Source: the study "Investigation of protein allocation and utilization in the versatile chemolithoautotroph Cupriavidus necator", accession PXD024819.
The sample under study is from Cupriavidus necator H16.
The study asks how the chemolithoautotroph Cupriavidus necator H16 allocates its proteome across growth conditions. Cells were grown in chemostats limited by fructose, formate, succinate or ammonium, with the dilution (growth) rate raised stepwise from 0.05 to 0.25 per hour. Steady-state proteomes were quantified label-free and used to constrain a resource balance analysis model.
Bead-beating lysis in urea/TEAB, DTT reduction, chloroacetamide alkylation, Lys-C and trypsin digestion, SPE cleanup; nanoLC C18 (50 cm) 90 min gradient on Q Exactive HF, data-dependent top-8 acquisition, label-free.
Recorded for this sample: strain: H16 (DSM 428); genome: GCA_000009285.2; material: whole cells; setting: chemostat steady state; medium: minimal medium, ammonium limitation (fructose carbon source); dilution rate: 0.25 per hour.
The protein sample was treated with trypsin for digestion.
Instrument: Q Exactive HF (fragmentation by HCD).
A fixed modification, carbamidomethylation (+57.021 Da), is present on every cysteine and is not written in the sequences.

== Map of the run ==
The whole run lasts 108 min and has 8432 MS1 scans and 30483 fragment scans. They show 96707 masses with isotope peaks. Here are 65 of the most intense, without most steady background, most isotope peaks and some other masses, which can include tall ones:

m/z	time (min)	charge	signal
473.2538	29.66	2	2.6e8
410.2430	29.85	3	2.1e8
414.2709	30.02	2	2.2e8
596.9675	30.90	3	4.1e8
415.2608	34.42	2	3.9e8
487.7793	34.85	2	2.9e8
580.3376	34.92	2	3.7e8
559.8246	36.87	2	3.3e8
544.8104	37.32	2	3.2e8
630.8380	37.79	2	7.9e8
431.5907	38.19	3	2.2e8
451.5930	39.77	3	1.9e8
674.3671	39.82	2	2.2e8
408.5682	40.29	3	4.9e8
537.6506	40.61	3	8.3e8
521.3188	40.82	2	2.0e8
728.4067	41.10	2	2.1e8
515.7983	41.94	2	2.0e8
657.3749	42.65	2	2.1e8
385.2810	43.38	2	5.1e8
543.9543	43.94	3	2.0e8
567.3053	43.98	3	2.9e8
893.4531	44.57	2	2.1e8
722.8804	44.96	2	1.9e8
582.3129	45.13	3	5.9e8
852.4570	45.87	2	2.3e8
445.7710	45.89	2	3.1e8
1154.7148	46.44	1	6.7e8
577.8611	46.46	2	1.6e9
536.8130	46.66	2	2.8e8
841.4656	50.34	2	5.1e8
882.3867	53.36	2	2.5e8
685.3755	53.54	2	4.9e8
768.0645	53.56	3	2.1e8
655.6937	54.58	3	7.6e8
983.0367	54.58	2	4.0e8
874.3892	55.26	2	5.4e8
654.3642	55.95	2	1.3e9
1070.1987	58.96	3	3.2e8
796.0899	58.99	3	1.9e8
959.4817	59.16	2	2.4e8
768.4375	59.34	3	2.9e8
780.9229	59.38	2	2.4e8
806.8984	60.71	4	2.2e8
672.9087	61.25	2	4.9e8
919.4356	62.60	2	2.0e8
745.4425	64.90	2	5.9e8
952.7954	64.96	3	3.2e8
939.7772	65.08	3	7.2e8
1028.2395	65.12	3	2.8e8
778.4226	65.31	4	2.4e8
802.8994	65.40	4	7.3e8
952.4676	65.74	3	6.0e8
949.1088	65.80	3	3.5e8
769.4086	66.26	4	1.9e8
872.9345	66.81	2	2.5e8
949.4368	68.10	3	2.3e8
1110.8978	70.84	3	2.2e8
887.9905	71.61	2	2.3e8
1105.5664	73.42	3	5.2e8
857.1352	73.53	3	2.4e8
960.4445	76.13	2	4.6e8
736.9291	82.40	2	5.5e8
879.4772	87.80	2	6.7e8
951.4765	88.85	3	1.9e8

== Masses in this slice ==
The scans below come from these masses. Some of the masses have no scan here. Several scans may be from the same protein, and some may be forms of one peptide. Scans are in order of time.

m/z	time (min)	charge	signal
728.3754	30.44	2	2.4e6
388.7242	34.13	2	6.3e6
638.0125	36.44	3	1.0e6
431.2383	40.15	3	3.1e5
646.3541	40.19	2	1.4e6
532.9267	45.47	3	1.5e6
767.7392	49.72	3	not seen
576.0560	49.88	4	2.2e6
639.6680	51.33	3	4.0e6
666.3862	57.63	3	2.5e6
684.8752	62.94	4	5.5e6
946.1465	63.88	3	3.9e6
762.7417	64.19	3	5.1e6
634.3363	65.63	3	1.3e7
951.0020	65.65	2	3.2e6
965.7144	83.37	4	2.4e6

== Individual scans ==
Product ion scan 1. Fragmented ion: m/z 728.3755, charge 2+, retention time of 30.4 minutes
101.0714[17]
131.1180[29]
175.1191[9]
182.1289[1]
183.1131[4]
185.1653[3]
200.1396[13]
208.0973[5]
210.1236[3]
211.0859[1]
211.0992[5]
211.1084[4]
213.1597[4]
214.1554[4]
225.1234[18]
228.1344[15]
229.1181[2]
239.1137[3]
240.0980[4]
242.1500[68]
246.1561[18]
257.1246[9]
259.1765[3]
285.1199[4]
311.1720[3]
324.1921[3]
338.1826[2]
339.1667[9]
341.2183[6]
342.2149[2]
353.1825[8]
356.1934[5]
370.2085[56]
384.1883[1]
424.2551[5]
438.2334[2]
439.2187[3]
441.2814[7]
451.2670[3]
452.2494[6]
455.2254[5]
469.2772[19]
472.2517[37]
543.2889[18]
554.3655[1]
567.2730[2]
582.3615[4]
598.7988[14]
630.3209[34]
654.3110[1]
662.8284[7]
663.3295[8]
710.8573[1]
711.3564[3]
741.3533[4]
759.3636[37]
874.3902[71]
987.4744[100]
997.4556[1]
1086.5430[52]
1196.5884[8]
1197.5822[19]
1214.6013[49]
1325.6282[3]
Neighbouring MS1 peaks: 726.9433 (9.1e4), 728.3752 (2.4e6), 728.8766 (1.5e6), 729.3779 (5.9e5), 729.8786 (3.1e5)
Fragment matches: y9 987.47, y8 874.39, b2 242.15, b3 370.21, y10 1086.54, y11 1214.60, y4 472.25, y7 759.36, y6 630.32, b4 469.28, y11-17 1197.58, y2 246.16, y5 543.29, b2-17 225.12, imm Q 101.07, QV internal 228.13, y11-18(2+) 598.80, QV-28 internal 200.14, QQ internal 257.12, y1 175.12, b3-17 353.18, y11-18 1196.59, y12-18(2+)+i 663.33, a4 441.28, y12-18(2+) 662.83, b4-17 452.25, QVL internal 341.22, y4-17 455.23, QQV internal 356.19, y7-18 741.35, a2 214.16, b5 582.36, VL internal 213.16, y12-17 1325.63, VL-28 internal 185.17, b4-18 451.27, LD internal 229.12, a3 342.21, a5 554.37
Plausible peptides:
1. LQQVLDESAPEAR 0.99

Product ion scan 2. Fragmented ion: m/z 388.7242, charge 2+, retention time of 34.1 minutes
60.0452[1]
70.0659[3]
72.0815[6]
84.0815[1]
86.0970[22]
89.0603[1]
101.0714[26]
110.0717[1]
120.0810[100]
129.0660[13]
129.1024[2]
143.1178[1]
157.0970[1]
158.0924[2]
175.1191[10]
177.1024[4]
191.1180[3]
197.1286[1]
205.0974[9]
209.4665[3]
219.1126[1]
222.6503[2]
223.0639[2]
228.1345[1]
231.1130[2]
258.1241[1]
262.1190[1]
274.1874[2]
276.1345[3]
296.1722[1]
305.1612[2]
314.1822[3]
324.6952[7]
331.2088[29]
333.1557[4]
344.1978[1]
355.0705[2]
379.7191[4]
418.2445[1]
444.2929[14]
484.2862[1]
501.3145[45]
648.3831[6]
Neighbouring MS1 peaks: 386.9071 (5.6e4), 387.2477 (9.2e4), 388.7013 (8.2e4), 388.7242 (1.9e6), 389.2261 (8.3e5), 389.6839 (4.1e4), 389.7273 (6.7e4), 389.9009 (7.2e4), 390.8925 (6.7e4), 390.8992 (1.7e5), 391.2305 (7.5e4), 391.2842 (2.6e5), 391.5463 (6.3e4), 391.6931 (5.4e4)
Fragment matches: imm F 120.08, y5 501.31, y3 331.21, a2 101.07, imm L/I 86.10, y4 444.29, b2 129.07, y1 175.12, FG internal 205.10, y6(2+) 324.70, y6 648.38, imm V 72.08, b4 333.16, FG-28 internal 177.10, precursor-18(2+) 379.72, AF-28 internal 191.12, y3-17 314.18, b3 276.13, y1-17 158.09, y4(2+) 222.65, GV-28 internal 129.10, y2 274.19, a4 305.16, AF internal 219.11, GIG internal 228.13, y5-17 484.29, GV internal 157.10, b3-18 258.12
Plausible peptides:
1. GAFGIGVR 0.65
2. GAFGLGVR 0.35
The I/L forms fit the peaks equally well.

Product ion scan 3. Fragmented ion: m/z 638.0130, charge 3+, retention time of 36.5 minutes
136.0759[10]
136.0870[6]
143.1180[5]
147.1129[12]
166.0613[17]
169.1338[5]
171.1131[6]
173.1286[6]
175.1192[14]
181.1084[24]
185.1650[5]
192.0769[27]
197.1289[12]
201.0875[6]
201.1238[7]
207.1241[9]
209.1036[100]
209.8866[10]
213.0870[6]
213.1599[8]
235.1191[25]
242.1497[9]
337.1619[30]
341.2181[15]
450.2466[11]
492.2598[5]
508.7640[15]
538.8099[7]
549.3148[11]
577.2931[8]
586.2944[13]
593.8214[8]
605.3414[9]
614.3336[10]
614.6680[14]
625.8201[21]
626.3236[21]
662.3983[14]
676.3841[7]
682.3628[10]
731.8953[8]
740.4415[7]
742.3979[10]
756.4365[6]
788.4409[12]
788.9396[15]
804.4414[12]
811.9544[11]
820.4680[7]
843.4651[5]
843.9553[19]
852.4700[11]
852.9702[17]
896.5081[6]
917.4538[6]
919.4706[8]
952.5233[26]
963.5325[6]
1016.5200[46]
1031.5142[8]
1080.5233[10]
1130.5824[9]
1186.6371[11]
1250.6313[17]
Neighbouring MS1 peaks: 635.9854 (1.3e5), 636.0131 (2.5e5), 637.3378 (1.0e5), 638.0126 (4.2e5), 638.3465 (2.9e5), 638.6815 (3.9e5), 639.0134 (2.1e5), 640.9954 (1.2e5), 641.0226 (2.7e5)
Fragment matches: b2 209.10, y9 1016.52, b3 337.16, y9-64 952.52, PH internal 235.12, a2 181.11, y11(2+)+i 626.32, y11(2+) 625.82, y15-17(2+) 843.96, y11 1250.63, y15(2+)+i 852.97, y9(2+) 508.76, QLV internal 341.22, y14(2+)+i 788.94, b6 662.40, y16(3+)+i 614.67, y1 175.12, y14(2+) 788.44, y7 804.44, b5 549.31, y11-64 1186.64, b4 450.25, y15(2+) 852.47, y12(2+) 682.36, y16(3+) 614.33, QL internal 242.15, y5 605.34, PH-28 internal 207.12, y11-64(2+) 593.82, LV internal 213.16, y13(2+) 731.90, y10(2+) 577.29, y8 919.47, y6 676.38, y7-64 740.44, y15-64(2+) 820.47, y14-64(2+) 756.44, b8 896.51, PD internal 213.09, y4 492.26, y15-18(2+) 843.47, LV-28 internal 185.17
Plausible peptides:
1. AHQLVLPHPDQALAM[+15.9949]VR 0.99

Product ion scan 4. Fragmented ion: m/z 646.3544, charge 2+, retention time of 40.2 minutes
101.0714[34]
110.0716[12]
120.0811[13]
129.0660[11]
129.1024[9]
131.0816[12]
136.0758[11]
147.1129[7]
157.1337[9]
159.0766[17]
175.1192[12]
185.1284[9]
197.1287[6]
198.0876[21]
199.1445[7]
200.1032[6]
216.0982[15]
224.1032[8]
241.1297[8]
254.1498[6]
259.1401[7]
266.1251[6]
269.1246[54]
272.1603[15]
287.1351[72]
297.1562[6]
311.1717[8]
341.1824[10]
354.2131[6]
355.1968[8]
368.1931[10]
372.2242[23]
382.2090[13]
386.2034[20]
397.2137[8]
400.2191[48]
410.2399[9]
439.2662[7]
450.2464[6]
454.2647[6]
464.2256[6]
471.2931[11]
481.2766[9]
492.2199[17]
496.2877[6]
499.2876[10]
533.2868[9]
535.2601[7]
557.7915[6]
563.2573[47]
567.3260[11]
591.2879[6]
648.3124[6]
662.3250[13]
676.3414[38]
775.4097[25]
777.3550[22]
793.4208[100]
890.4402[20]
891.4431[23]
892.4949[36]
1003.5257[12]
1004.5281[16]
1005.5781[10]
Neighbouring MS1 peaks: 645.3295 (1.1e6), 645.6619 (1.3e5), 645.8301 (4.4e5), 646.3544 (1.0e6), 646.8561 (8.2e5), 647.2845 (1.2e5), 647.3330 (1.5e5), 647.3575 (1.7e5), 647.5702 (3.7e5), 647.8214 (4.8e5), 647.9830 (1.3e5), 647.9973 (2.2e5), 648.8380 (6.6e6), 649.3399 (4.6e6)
Fragment matches: y8 793.42, b4 287.14, b4-18 269.12, b5 400.22, PEAGHA internal 563.26, y9 892.49, a2 101.07, y8-18 775.41, a5 372.22, b3-18 198.09, PEAGH internal 492.22, AS internal 159.08, b3 216.10, SAI internal 272.16, b5-18 382.21, AS-28 internal 131.08, imm H 110.07, a6 471.29, b2 129.07, y6 567.33, y10 1005.58, b6 499.29, AI internal 185.13, b6-18 481.28, AI-28 internal 157.13, y8(2+) 397.21, y4 439.27, a4 259.14, y5 496.29, AGH internal 266.13, VP internal 197.13, SAI-18 internal 254.15
Plausible peptides:
1. GASAIVPEAGHAIV 0.99

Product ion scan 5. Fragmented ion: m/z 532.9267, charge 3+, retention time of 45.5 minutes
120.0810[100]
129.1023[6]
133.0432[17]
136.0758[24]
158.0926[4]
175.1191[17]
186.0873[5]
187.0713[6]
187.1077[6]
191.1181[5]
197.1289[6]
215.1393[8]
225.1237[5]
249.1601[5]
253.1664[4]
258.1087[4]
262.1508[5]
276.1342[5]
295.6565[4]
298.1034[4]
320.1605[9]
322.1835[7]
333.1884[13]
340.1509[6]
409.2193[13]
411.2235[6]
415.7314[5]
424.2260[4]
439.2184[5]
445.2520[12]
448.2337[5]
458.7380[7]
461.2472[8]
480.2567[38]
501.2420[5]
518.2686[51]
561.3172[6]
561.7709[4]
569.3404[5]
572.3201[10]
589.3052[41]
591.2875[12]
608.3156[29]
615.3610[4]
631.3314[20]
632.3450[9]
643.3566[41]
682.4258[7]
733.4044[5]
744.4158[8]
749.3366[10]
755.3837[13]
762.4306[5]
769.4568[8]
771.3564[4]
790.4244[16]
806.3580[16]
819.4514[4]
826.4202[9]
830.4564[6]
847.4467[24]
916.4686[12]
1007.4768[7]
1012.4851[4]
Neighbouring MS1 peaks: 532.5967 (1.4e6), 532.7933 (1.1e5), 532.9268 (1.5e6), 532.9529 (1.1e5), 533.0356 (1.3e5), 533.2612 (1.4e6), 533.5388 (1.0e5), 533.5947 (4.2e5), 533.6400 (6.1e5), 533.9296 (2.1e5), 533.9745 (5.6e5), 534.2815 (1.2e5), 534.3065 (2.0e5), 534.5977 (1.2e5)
Fragment matches: imm F 120.08, y4 480.26, y5 608.32, y1 175.12, y3 409.22, y6 755.38, y5-17 591.29, y7 826.42, a2 215.14, y2 322.18, b3-18 340.15, b4-18 439.22, b2-18 225.12, y5-18(2+) 295.66, GEA internal 258.11, y1-17 158.09, y9 1012.49, b7 771.36, y10-18(2+) 561.77
Plausible peptides:
1. ELDVQGEAFQASFR 0.99
Likely also present: LREIGISPTALLCR [z=3] - y3 448.23, y4 561.32, b5 569.34, b6 682.43, y6 733.40, b7 769.46, y7 830.46

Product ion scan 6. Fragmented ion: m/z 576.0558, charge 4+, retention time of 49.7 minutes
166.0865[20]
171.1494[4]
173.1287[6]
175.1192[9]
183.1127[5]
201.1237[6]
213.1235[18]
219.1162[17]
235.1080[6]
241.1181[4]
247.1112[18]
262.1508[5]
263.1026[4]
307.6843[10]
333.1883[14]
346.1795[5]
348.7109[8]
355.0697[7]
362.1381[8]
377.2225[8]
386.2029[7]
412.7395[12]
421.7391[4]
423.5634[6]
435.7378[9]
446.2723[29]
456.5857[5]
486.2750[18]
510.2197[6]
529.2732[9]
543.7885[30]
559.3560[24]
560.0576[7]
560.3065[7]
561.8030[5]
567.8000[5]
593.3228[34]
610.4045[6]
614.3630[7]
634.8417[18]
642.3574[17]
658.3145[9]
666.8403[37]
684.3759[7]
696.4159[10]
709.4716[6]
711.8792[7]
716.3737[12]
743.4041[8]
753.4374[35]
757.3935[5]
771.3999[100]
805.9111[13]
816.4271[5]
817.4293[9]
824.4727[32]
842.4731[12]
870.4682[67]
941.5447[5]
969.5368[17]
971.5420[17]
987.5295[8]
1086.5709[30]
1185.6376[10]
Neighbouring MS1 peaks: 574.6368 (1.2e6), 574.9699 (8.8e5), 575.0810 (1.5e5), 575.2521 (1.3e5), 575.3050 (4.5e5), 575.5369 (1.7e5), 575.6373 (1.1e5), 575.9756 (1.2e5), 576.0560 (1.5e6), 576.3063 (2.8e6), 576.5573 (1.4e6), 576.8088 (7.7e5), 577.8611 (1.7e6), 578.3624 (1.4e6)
Fragment matches: b7 771.40, b8 870.47, y12(2+) 666.84, y7 753.44, y11(2+) 593.32, y8 824.47, y10(2+) 543.79, y10 1086.57, y4 446.27, y5 559.36, y9(2+) 486.28, VM[+15.9949] internal 247.11, y12-64(2+) 634.84, b6 642.36, VM[+15.9949]-28 internal 219.12, b9 969.54, y9 971.54, y3 333.19, y13(2+) 716.37, y8(2+) 412.74, a8 842.47, y6 696.42, y11 1185.64, y1 175.12, b5 529.27, b8(2+) 435.74, a7 743.40, y6(2+) 348.71, y7(2+) 377.22, M[+15.9949]VD internal 362.14, b7(2+) 386.20, precursor-64(4+)+i 560.31, a6 614.36, y13-64(2+) 684.38, precursor-64(4+) 560.06, DF-28 internal 235.11, a2 201.12, y2 262.15, y14-17(2+) 757.39, a9 941.54, VVM[+15.9949] internal 346.18, DF internal 263.10
Plausible peptides:
1. LDRGSIEVVM[+15.9949]VDFAGHILASR 0.99

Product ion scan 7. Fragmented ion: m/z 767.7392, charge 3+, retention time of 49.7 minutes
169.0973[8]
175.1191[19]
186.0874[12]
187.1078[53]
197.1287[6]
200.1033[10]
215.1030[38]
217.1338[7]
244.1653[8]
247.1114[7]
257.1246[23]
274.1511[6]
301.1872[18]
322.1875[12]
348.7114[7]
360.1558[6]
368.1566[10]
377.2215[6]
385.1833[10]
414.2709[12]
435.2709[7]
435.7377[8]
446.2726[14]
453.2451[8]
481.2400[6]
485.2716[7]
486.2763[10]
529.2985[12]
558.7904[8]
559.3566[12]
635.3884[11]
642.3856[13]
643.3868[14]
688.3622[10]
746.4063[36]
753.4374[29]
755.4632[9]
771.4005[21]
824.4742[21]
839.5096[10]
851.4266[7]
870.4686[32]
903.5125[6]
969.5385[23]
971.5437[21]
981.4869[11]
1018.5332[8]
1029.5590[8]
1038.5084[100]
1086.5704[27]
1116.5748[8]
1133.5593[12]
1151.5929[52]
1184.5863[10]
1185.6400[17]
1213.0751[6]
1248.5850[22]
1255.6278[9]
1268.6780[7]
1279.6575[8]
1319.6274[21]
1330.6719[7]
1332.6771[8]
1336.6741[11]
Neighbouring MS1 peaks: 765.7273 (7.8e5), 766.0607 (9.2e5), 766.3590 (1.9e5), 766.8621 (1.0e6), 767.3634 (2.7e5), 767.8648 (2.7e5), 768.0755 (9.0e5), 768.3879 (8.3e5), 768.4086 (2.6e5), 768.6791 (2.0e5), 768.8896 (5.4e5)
Same neutral mass as scan 6, in a different charge state and at about the same time. Shared peaks include that scan's y6(2+), y7, y7(2+), y8, y9, y9(2+), y10 and y11.
Fragment matches: precursor-64(3+) 746.41, b8 870.47, y7 753.44, y10 1086.57, b9 969.54, b7 771.40, y8 824.47, y9 971.54, y1 175.12, y11 1185.64, y4 446.27, y5 559.36, y9(2+) 486.28, b10 1116.57, b8(2+) 435.74, y12 1332.68, b10(2+) 558.79, y6(2+) 348.71, b9(2+) 485.27, HILA internal 435.27, y12-64 1268.68, b12 1330.67, y7(2+) 377.22
Plausible peptides:
1. LDRGSIEVVM[+15.9949]VDFAGHILASR 0.99

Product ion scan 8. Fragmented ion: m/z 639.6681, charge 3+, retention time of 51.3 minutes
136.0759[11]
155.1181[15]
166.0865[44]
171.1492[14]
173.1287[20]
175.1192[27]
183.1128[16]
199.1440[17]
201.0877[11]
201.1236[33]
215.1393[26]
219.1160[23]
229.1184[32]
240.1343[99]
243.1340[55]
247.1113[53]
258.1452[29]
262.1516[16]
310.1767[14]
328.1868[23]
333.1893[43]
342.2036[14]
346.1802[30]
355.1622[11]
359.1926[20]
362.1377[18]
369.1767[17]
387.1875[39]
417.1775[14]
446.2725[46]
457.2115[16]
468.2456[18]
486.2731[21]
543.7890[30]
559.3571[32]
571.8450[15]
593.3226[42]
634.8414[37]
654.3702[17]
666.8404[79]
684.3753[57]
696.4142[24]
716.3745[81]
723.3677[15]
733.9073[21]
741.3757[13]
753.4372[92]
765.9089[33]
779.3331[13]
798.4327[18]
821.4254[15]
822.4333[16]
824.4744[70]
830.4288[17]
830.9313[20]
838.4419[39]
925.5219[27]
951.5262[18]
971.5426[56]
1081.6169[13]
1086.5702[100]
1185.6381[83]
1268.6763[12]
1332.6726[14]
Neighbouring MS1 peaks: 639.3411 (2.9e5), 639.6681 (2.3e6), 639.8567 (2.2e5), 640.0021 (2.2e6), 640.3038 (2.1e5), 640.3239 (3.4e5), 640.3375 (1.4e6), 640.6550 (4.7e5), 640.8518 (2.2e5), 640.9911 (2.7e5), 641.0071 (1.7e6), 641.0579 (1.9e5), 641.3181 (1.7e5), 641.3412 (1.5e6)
Against scan 6, the neutral mass is about 384.21 Da lighter. The peaks in common include that scan's y9, y9(2+), y10, y10(2+), y11, y11(2+), y12(2+) and y13(2+). Shifted by that mass: scan 6's b6 to 258.15 (b3 here), b7 to 387.19 (b4 here).
Fragment matches: y10 1086.57, b3-18 240.13, y7 753.44, y11 1185.64, y13(2+) 716.37, y12(2+) 666.84, y8 824.47, y13-64(2+) 684.38, y9 971.54, IE internal 243.13, VM[+15.9949] internal 247.11, y4 446.27, y3 333.19, y11(2+) 593.32, b4 387.19, y12-64(2+) 634.84, SI internal 201.12, y14(2+) 765.91, EV internal 229.12, y5 559.36, VVM[+15.9949] internal 346.18, y10(2+) 543.79, b3 258.15, y1 175.12, IE-28 internal 215.14, y6 696.41, EVV internal 328.19, VM[+15.9949]-28 internal 219.12, y9(2+) 486.27, y14-64(2+) 733.91, y15(2+)+i 830.93, SI-28 internal 173.13, a4 359.19, y15-64(2+) 798.43, b5-18 468.25, M[+15.9949]VD internal 362.14, b4-18 369.18, VV internal 199.14, y15(2+) 830.43, y2 262.15, SI-18 internal 183.11, y15-18(2+) 821.43, y12 1332.67, VV-28 internal 171.15, EVV-18 internal 310.18, IEV internal 342.20, y12-64 1268.68
Plausible peptides:
1. GSIEVVM[+15.9949]VDFAGHILASR 0.99

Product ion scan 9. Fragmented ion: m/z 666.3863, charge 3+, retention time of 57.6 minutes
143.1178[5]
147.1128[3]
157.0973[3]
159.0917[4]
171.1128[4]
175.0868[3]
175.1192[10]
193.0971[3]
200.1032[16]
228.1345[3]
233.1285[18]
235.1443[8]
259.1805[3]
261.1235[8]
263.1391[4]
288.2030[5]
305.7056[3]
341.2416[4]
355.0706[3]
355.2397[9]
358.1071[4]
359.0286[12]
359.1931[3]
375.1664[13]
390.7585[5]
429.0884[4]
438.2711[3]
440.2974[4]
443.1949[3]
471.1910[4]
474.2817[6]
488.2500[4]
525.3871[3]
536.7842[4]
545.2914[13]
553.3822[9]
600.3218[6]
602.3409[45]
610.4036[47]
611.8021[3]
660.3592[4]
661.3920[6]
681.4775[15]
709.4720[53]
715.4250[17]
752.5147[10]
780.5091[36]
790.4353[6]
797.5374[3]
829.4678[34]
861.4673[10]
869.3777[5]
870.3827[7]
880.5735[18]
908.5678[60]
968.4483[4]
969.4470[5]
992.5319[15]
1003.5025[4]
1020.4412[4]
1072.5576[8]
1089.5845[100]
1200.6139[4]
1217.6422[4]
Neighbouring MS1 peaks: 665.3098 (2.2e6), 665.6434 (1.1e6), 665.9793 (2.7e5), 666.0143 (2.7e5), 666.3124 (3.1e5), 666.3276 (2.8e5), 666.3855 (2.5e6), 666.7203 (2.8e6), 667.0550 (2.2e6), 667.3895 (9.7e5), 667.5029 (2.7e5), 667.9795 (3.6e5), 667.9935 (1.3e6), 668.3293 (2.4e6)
Fragment matches: y9 1089.58, b9 908.57, b7 709.47, b6 610.40, y5 602.34, b8 780.51, y7 829.47, PY-28 internal 233.13, a9 880.57, y6 715.43, AQ internal 200.10, a7 681.48, y8 992.53, y9(2+) 545.29, PYN internal 375.17, y1 175.12, a8 752.51, b7(2+) 355.24, b5 553.38, PY internal 261.12, y9-17 1072.56, y3 474.28, y2 288.20, b8(2+) 390.76, LG-28 internal 143.12, PYNL internal 488.25, y10-17 1200.61, y10 1217.64, imm W 159.09, y9-17(2+) 536.78, b4 440.30, LG internal 171.11, NL internal 228.13, a5 525.39, b6(2+) 305.71, GV internal 157.10
Plausible peptides:
1. RLLGIGVAQPYNLGAWLR 0.99

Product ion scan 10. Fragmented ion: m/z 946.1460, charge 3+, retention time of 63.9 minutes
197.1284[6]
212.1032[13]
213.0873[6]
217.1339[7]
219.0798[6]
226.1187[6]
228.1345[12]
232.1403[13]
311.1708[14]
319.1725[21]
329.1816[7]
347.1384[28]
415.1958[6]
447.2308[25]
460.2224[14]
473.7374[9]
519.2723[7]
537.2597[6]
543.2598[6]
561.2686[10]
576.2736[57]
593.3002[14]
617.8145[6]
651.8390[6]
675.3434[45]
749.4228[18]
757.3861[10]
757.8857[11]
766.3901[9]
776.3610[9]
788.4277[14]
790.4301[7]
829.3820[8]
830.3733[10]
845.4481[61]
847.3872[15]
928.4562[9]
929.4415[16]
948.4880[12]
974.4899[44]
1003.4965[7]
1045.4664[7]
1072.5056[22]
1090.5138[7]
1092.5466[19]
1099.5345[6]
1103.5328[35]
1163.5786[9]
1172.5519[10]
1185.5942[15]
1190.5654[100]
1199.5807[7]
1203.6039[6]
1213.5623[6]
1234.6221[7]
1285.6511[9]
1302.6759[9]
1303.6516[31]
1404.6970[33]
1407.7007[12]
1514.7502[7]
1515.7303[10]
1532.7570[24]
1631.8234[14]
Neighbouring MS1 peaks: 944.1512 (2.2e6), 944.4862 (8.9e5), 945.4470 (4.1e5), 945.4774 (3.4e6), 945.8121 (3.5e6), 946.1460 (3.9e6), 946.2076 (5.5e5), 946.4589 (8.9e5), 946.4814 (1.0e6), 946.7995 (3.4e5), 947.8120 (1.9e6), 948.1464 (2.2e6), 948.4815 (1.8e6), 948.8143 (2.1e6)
Fragment matches: y11 1190.57, y8 845.45, y5 576.27, y6 675.34, y9 974.49, y10 1103.53, y13 1404.70, y12 1303.65, b3 347.14, y4 447.23, y14 1532.76, b11-18 1072.51, y3 319.17, b9-17 929.44, b12-18 1185.59, y7 788.43, LTN-18 internal 311.17, y15 1631.82, b4 460.22, y2 232.14, VQ internal 228.13, y14-17 1515.73, b5 561.27, y11-18 1172.55, b8-17 830.37, b13-17 1285.65, b9-18 928.46, b7 776.36, b13 1302.68, b8-18 829.38, b11 1090.51, b15-17 1514.75, b10 1003.50, LTN internal 329.18, b5-18 543.26, b12 1203.60, b2 219.08
Plausible peptides:
1. M[+15.9949]AQLTNTAVGSIVQTLSEEGLVEQSGR with an M+2 precursor 0.99

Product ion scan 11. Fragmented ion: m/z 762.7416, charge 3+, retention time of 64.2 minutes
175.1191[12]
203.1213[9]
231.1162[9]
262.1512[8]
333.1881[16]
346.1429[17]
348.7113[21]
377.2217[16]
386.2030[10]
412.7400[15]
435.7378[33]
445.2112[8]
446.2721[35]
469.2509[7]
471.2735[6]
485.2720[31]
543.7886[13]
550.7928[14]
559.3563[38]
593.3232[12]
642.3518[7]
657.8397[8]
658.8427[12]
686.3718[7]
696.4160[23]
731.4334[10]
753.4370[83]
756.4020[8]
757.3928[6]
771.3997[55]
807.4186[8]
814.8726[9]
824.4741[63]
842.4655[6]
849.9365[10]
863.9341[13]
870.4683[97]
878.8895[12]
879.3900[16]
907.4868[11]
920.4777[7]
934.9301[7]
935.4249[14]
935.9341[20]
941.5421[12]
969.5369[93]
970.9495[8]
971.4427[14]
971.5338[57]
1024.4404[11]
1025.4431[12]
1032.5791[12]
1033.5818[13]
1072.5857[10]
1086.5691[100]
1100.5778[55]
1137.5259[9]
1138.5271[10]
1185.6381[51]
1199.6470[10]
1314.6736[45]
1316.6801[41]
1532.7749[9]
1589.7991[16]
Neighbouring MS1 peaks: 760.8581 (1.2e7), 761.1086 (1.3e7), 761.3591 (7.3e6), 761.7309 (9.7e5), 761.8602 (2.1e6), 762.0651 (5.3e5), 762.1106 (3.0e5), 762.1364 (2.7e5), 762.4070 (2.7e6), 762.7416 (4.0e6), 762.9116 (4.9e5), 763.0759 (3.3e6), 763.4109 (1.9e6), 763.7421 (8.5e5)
Fragment matches: y10 1086.57, b8 870.47, b9 969.54, y7 753.44, y8 824.47, y9 971.53, b10 1100.58, b7 771.40, y11 1185.64, b12 1314.67, y12 1316.68, y5 559.36, y4 446.27, b8(2+) 435.74, b9(2+) 485.27, y6 696.42, y6(2+) 348.71, MVD internal 346.14, b15 1589.80, y3 333.19, y7(2+) 377.22, y8(2+) 412.74, b10(2+) 550.79, y10(2+) 543.79, b16(2+) 863.93, y11(2+) 593.32, y1 175.12, a9 941.54, y12(2+) 658.84, a10 1072.59, b7(2+) 386.20, b11 1199.65, VM-28 internal 203.12, b14 1532.77, VM internal 231.12, precursor-18(3+) 756.40, y2 262.15, b12(2+) 657.84, VMVD internal 445.21, y19(3+) 686.37, b17(2+) 920.48, b6 642.35
Plausible peptides:
1. LDRGSIEVVMVDFAGHILASR with an M+1 precursor 0.99

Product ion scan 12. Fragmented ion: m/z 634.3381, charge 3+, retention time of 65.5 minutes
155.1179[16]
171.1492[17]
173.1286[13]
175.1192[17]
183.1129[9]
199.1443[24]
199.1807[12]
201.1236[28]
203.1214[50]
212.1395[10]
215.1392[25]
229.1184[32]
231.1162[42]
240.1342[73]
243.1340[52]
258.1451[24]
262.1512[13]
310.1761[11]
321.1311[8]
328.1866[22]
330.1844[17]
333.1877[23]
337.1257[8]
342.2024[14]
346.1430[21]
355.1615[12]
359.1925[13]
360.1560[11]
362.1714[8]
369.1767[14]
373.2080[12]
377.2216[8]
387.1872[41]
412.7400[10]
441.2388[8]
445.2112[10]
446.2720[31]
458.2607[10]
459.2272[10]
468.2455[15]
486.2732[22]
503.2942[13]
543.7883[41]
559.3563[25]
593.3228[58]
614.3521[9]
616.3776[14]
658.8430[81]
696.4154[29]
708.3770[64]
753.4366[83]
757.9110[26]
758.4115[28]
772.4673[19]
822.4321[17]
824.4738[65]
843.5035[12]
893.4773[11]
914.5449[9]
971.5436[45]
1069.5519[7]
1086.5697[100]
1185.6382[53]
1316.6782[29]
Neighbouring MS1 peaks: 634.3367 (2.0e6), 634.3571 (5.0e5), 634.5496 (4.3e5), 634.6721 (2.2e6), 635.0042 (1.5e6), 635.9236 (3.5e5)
Relative to scan 8, the neutral mass is about 15.99 Da lighter. The peaks in common include that scan's y7, y8, y9, y9(2+), y10, y10(2+), y11 and y11(2+). Moved by the same mass, divided by the ion's charge: scan 8's y12 to 1316.68, y12(2+) to 658.84, y13(2+) to 708.38, y14(2+) to 757.91, y15(2+) to 822.43.
Fragment matches: y10 1086.57, y7 753.44, y12(2+) 658.84, b3-18 240.13, y8 824.47, y13(2+) 708.38, y11(2+) 593.32, y11 1185.64, IE internal 243.13, VM-28 internal 203.12, y9 971.54, VM internal 231.12, y10(2+) 543.79, b4 387.19, EV internal 229.12, y4 446.27, y12 1316.68, y6 696.42, SI internal 201.12, y14(2+)+i 758.41, y14(2+) 757.91, IE-28 internal 215.14, y5 559.36, VV internal 199.14, b3 258.15, y3 333.19, EVV internal 328.19, y9(2+) 486.27, MVD internal 346.14, VVM internal 330.18, y15(2+) 822.43, y1 175.12, VV-28 internal 171.15, b5-18 468.25, b4-18 369.18, IEV internal 342.20, a4 359.19, y2 262.15, SI-28 internal 173.13, EVV-18 internal 310.18, y8(2+) 412.74, VMVD internal 445.21, EVVM internal 459.23, SI-18 internal 183.11, VDF internal 362.17, y7(2+) 377.22, y10-17 1069.55
Plausible peptides:
1. GSIEVVMVDFAGHILASR 0.99

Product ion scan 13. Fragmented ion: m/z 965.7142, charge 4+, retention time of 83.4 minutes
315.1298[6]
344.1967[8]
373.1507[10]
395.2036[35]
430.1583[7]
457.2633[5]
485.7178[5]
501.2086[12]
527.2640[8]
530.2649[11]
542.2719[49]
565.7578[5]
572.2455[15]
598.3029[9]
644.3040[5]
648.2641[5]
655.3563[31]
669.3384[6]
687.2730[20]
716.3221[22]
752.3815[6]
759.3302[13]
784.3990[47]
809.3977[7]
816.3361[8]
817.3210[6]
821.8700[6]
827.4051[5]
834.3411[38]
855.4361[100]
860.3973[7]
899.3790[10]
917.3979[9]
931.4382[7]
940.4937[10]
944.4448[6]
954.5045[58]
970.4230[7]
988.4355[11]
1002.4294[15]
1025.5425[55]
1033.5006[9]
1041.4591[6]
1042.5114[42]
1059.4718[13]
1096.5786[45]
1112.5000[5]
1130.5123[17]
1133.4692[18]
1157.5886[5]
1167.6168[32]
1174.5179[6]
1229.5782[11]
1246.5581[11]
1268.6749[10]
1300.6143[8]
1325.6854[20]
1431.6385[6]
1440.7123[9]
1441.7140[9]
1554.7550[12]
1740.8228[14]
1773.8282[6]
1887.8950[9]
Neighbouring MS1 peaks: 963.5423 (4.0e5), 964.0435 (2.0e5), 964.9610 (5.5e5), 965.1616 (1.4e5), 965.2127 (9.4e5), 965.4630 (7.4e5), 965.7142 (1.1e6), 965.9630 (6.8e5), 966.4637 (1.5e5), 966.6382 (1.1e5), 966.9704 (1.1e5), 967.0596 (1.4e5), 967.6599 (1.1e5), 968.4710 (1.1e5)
Fragment matches: y7 855.44, y8 954.50, y9 1025.54, y4 542.27, y6 784.40, y10 1096.58, y20(2+) 1042.51, b7 834.34, y3 395.20, y11 1167.62, y5 655.36, b6 687.27, y13 1325.69, b10 1133.47, b5 572.25, b9 1002.43, y17 1740.82, y15 1554.76, b4 501.21, b11 1246.56, PVFGE internal 530.26, b3 373.15, y12 1268.67, PAMLNA internal 598.30, y20-18(2+) 1033.50, y14+i 1441.71, y14 1440.71, y18 1887.90, b7-18 816.34, PAMLN internal 527.26, PVF internal 344.20, DQAD internal 430.16, b7-17 817.32, b17 1773.83, y18(2+) 944.44, DQA internal 315.13, b13 1431.64, PVFGEN internal 644.30
Plausible peptides:
1. AWDQADFPAMLNAATGLPVFGENDGTAAAVAELFYGR with an M+3 precursor 0.99

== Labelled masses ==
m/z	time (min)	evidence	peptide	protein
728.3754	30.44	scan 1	LQQVLDESAPEAR	frcR
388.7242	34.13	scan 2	GAFGIGVR (I or L uncertain)	frcR
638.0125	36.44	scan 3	AHQLVLPHPDQALAM[+15.9949]VR	frcR
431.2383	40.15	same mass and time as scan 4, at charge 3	GASAIVPEAGHAIV	frcR
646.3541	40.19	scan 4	GASAIVPEAGHAIV	frcR
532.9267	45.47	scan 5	ELDVQGEAFQASFR	frcR
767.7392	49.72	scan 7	LDRGSIEVVM[+15.9949]VDFAGHILASR	frcR
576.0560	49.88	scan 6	LDRGSIEVVM[+15.9949]VDFAGHILASR	frcR
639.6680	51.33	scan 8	GSIEVVM[+15.9949]VDFAGHILASR	frcR
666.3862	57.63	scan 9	RLLGIGVAQPYNLGAWLR	frcR
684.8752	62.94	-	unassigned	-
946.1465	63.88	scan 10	M[+15.9949]AQLTNTAVGSIVQTLSEEGLVEQSGR with an M+2 precursor	frcR
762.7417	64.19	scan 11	LDRGSIEVVMVDFAGHILASR with an M+1 precursor	frcR
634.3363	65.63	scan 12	GSIEVVMVDFAGHILASR	frcR
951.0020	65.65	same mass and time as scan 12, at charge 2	GSIEVVMVDFAGHILASR	frcR
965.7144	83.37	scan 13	AWDQADFPAMLNAATGLPVFGENDGTAAAVAELFYGR with an M+3 precursor	frcR

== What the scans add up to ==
- Scans 1, 2, 3, 4, 5, 6, 7, 8, 9, 10, 11, 12 and 13: 10 peptides of ROK family protein (frcR, Q0K140). These scans cover residues 41-67, 86-131, 148-216, 360-372 and 409-422 of its 422 residues.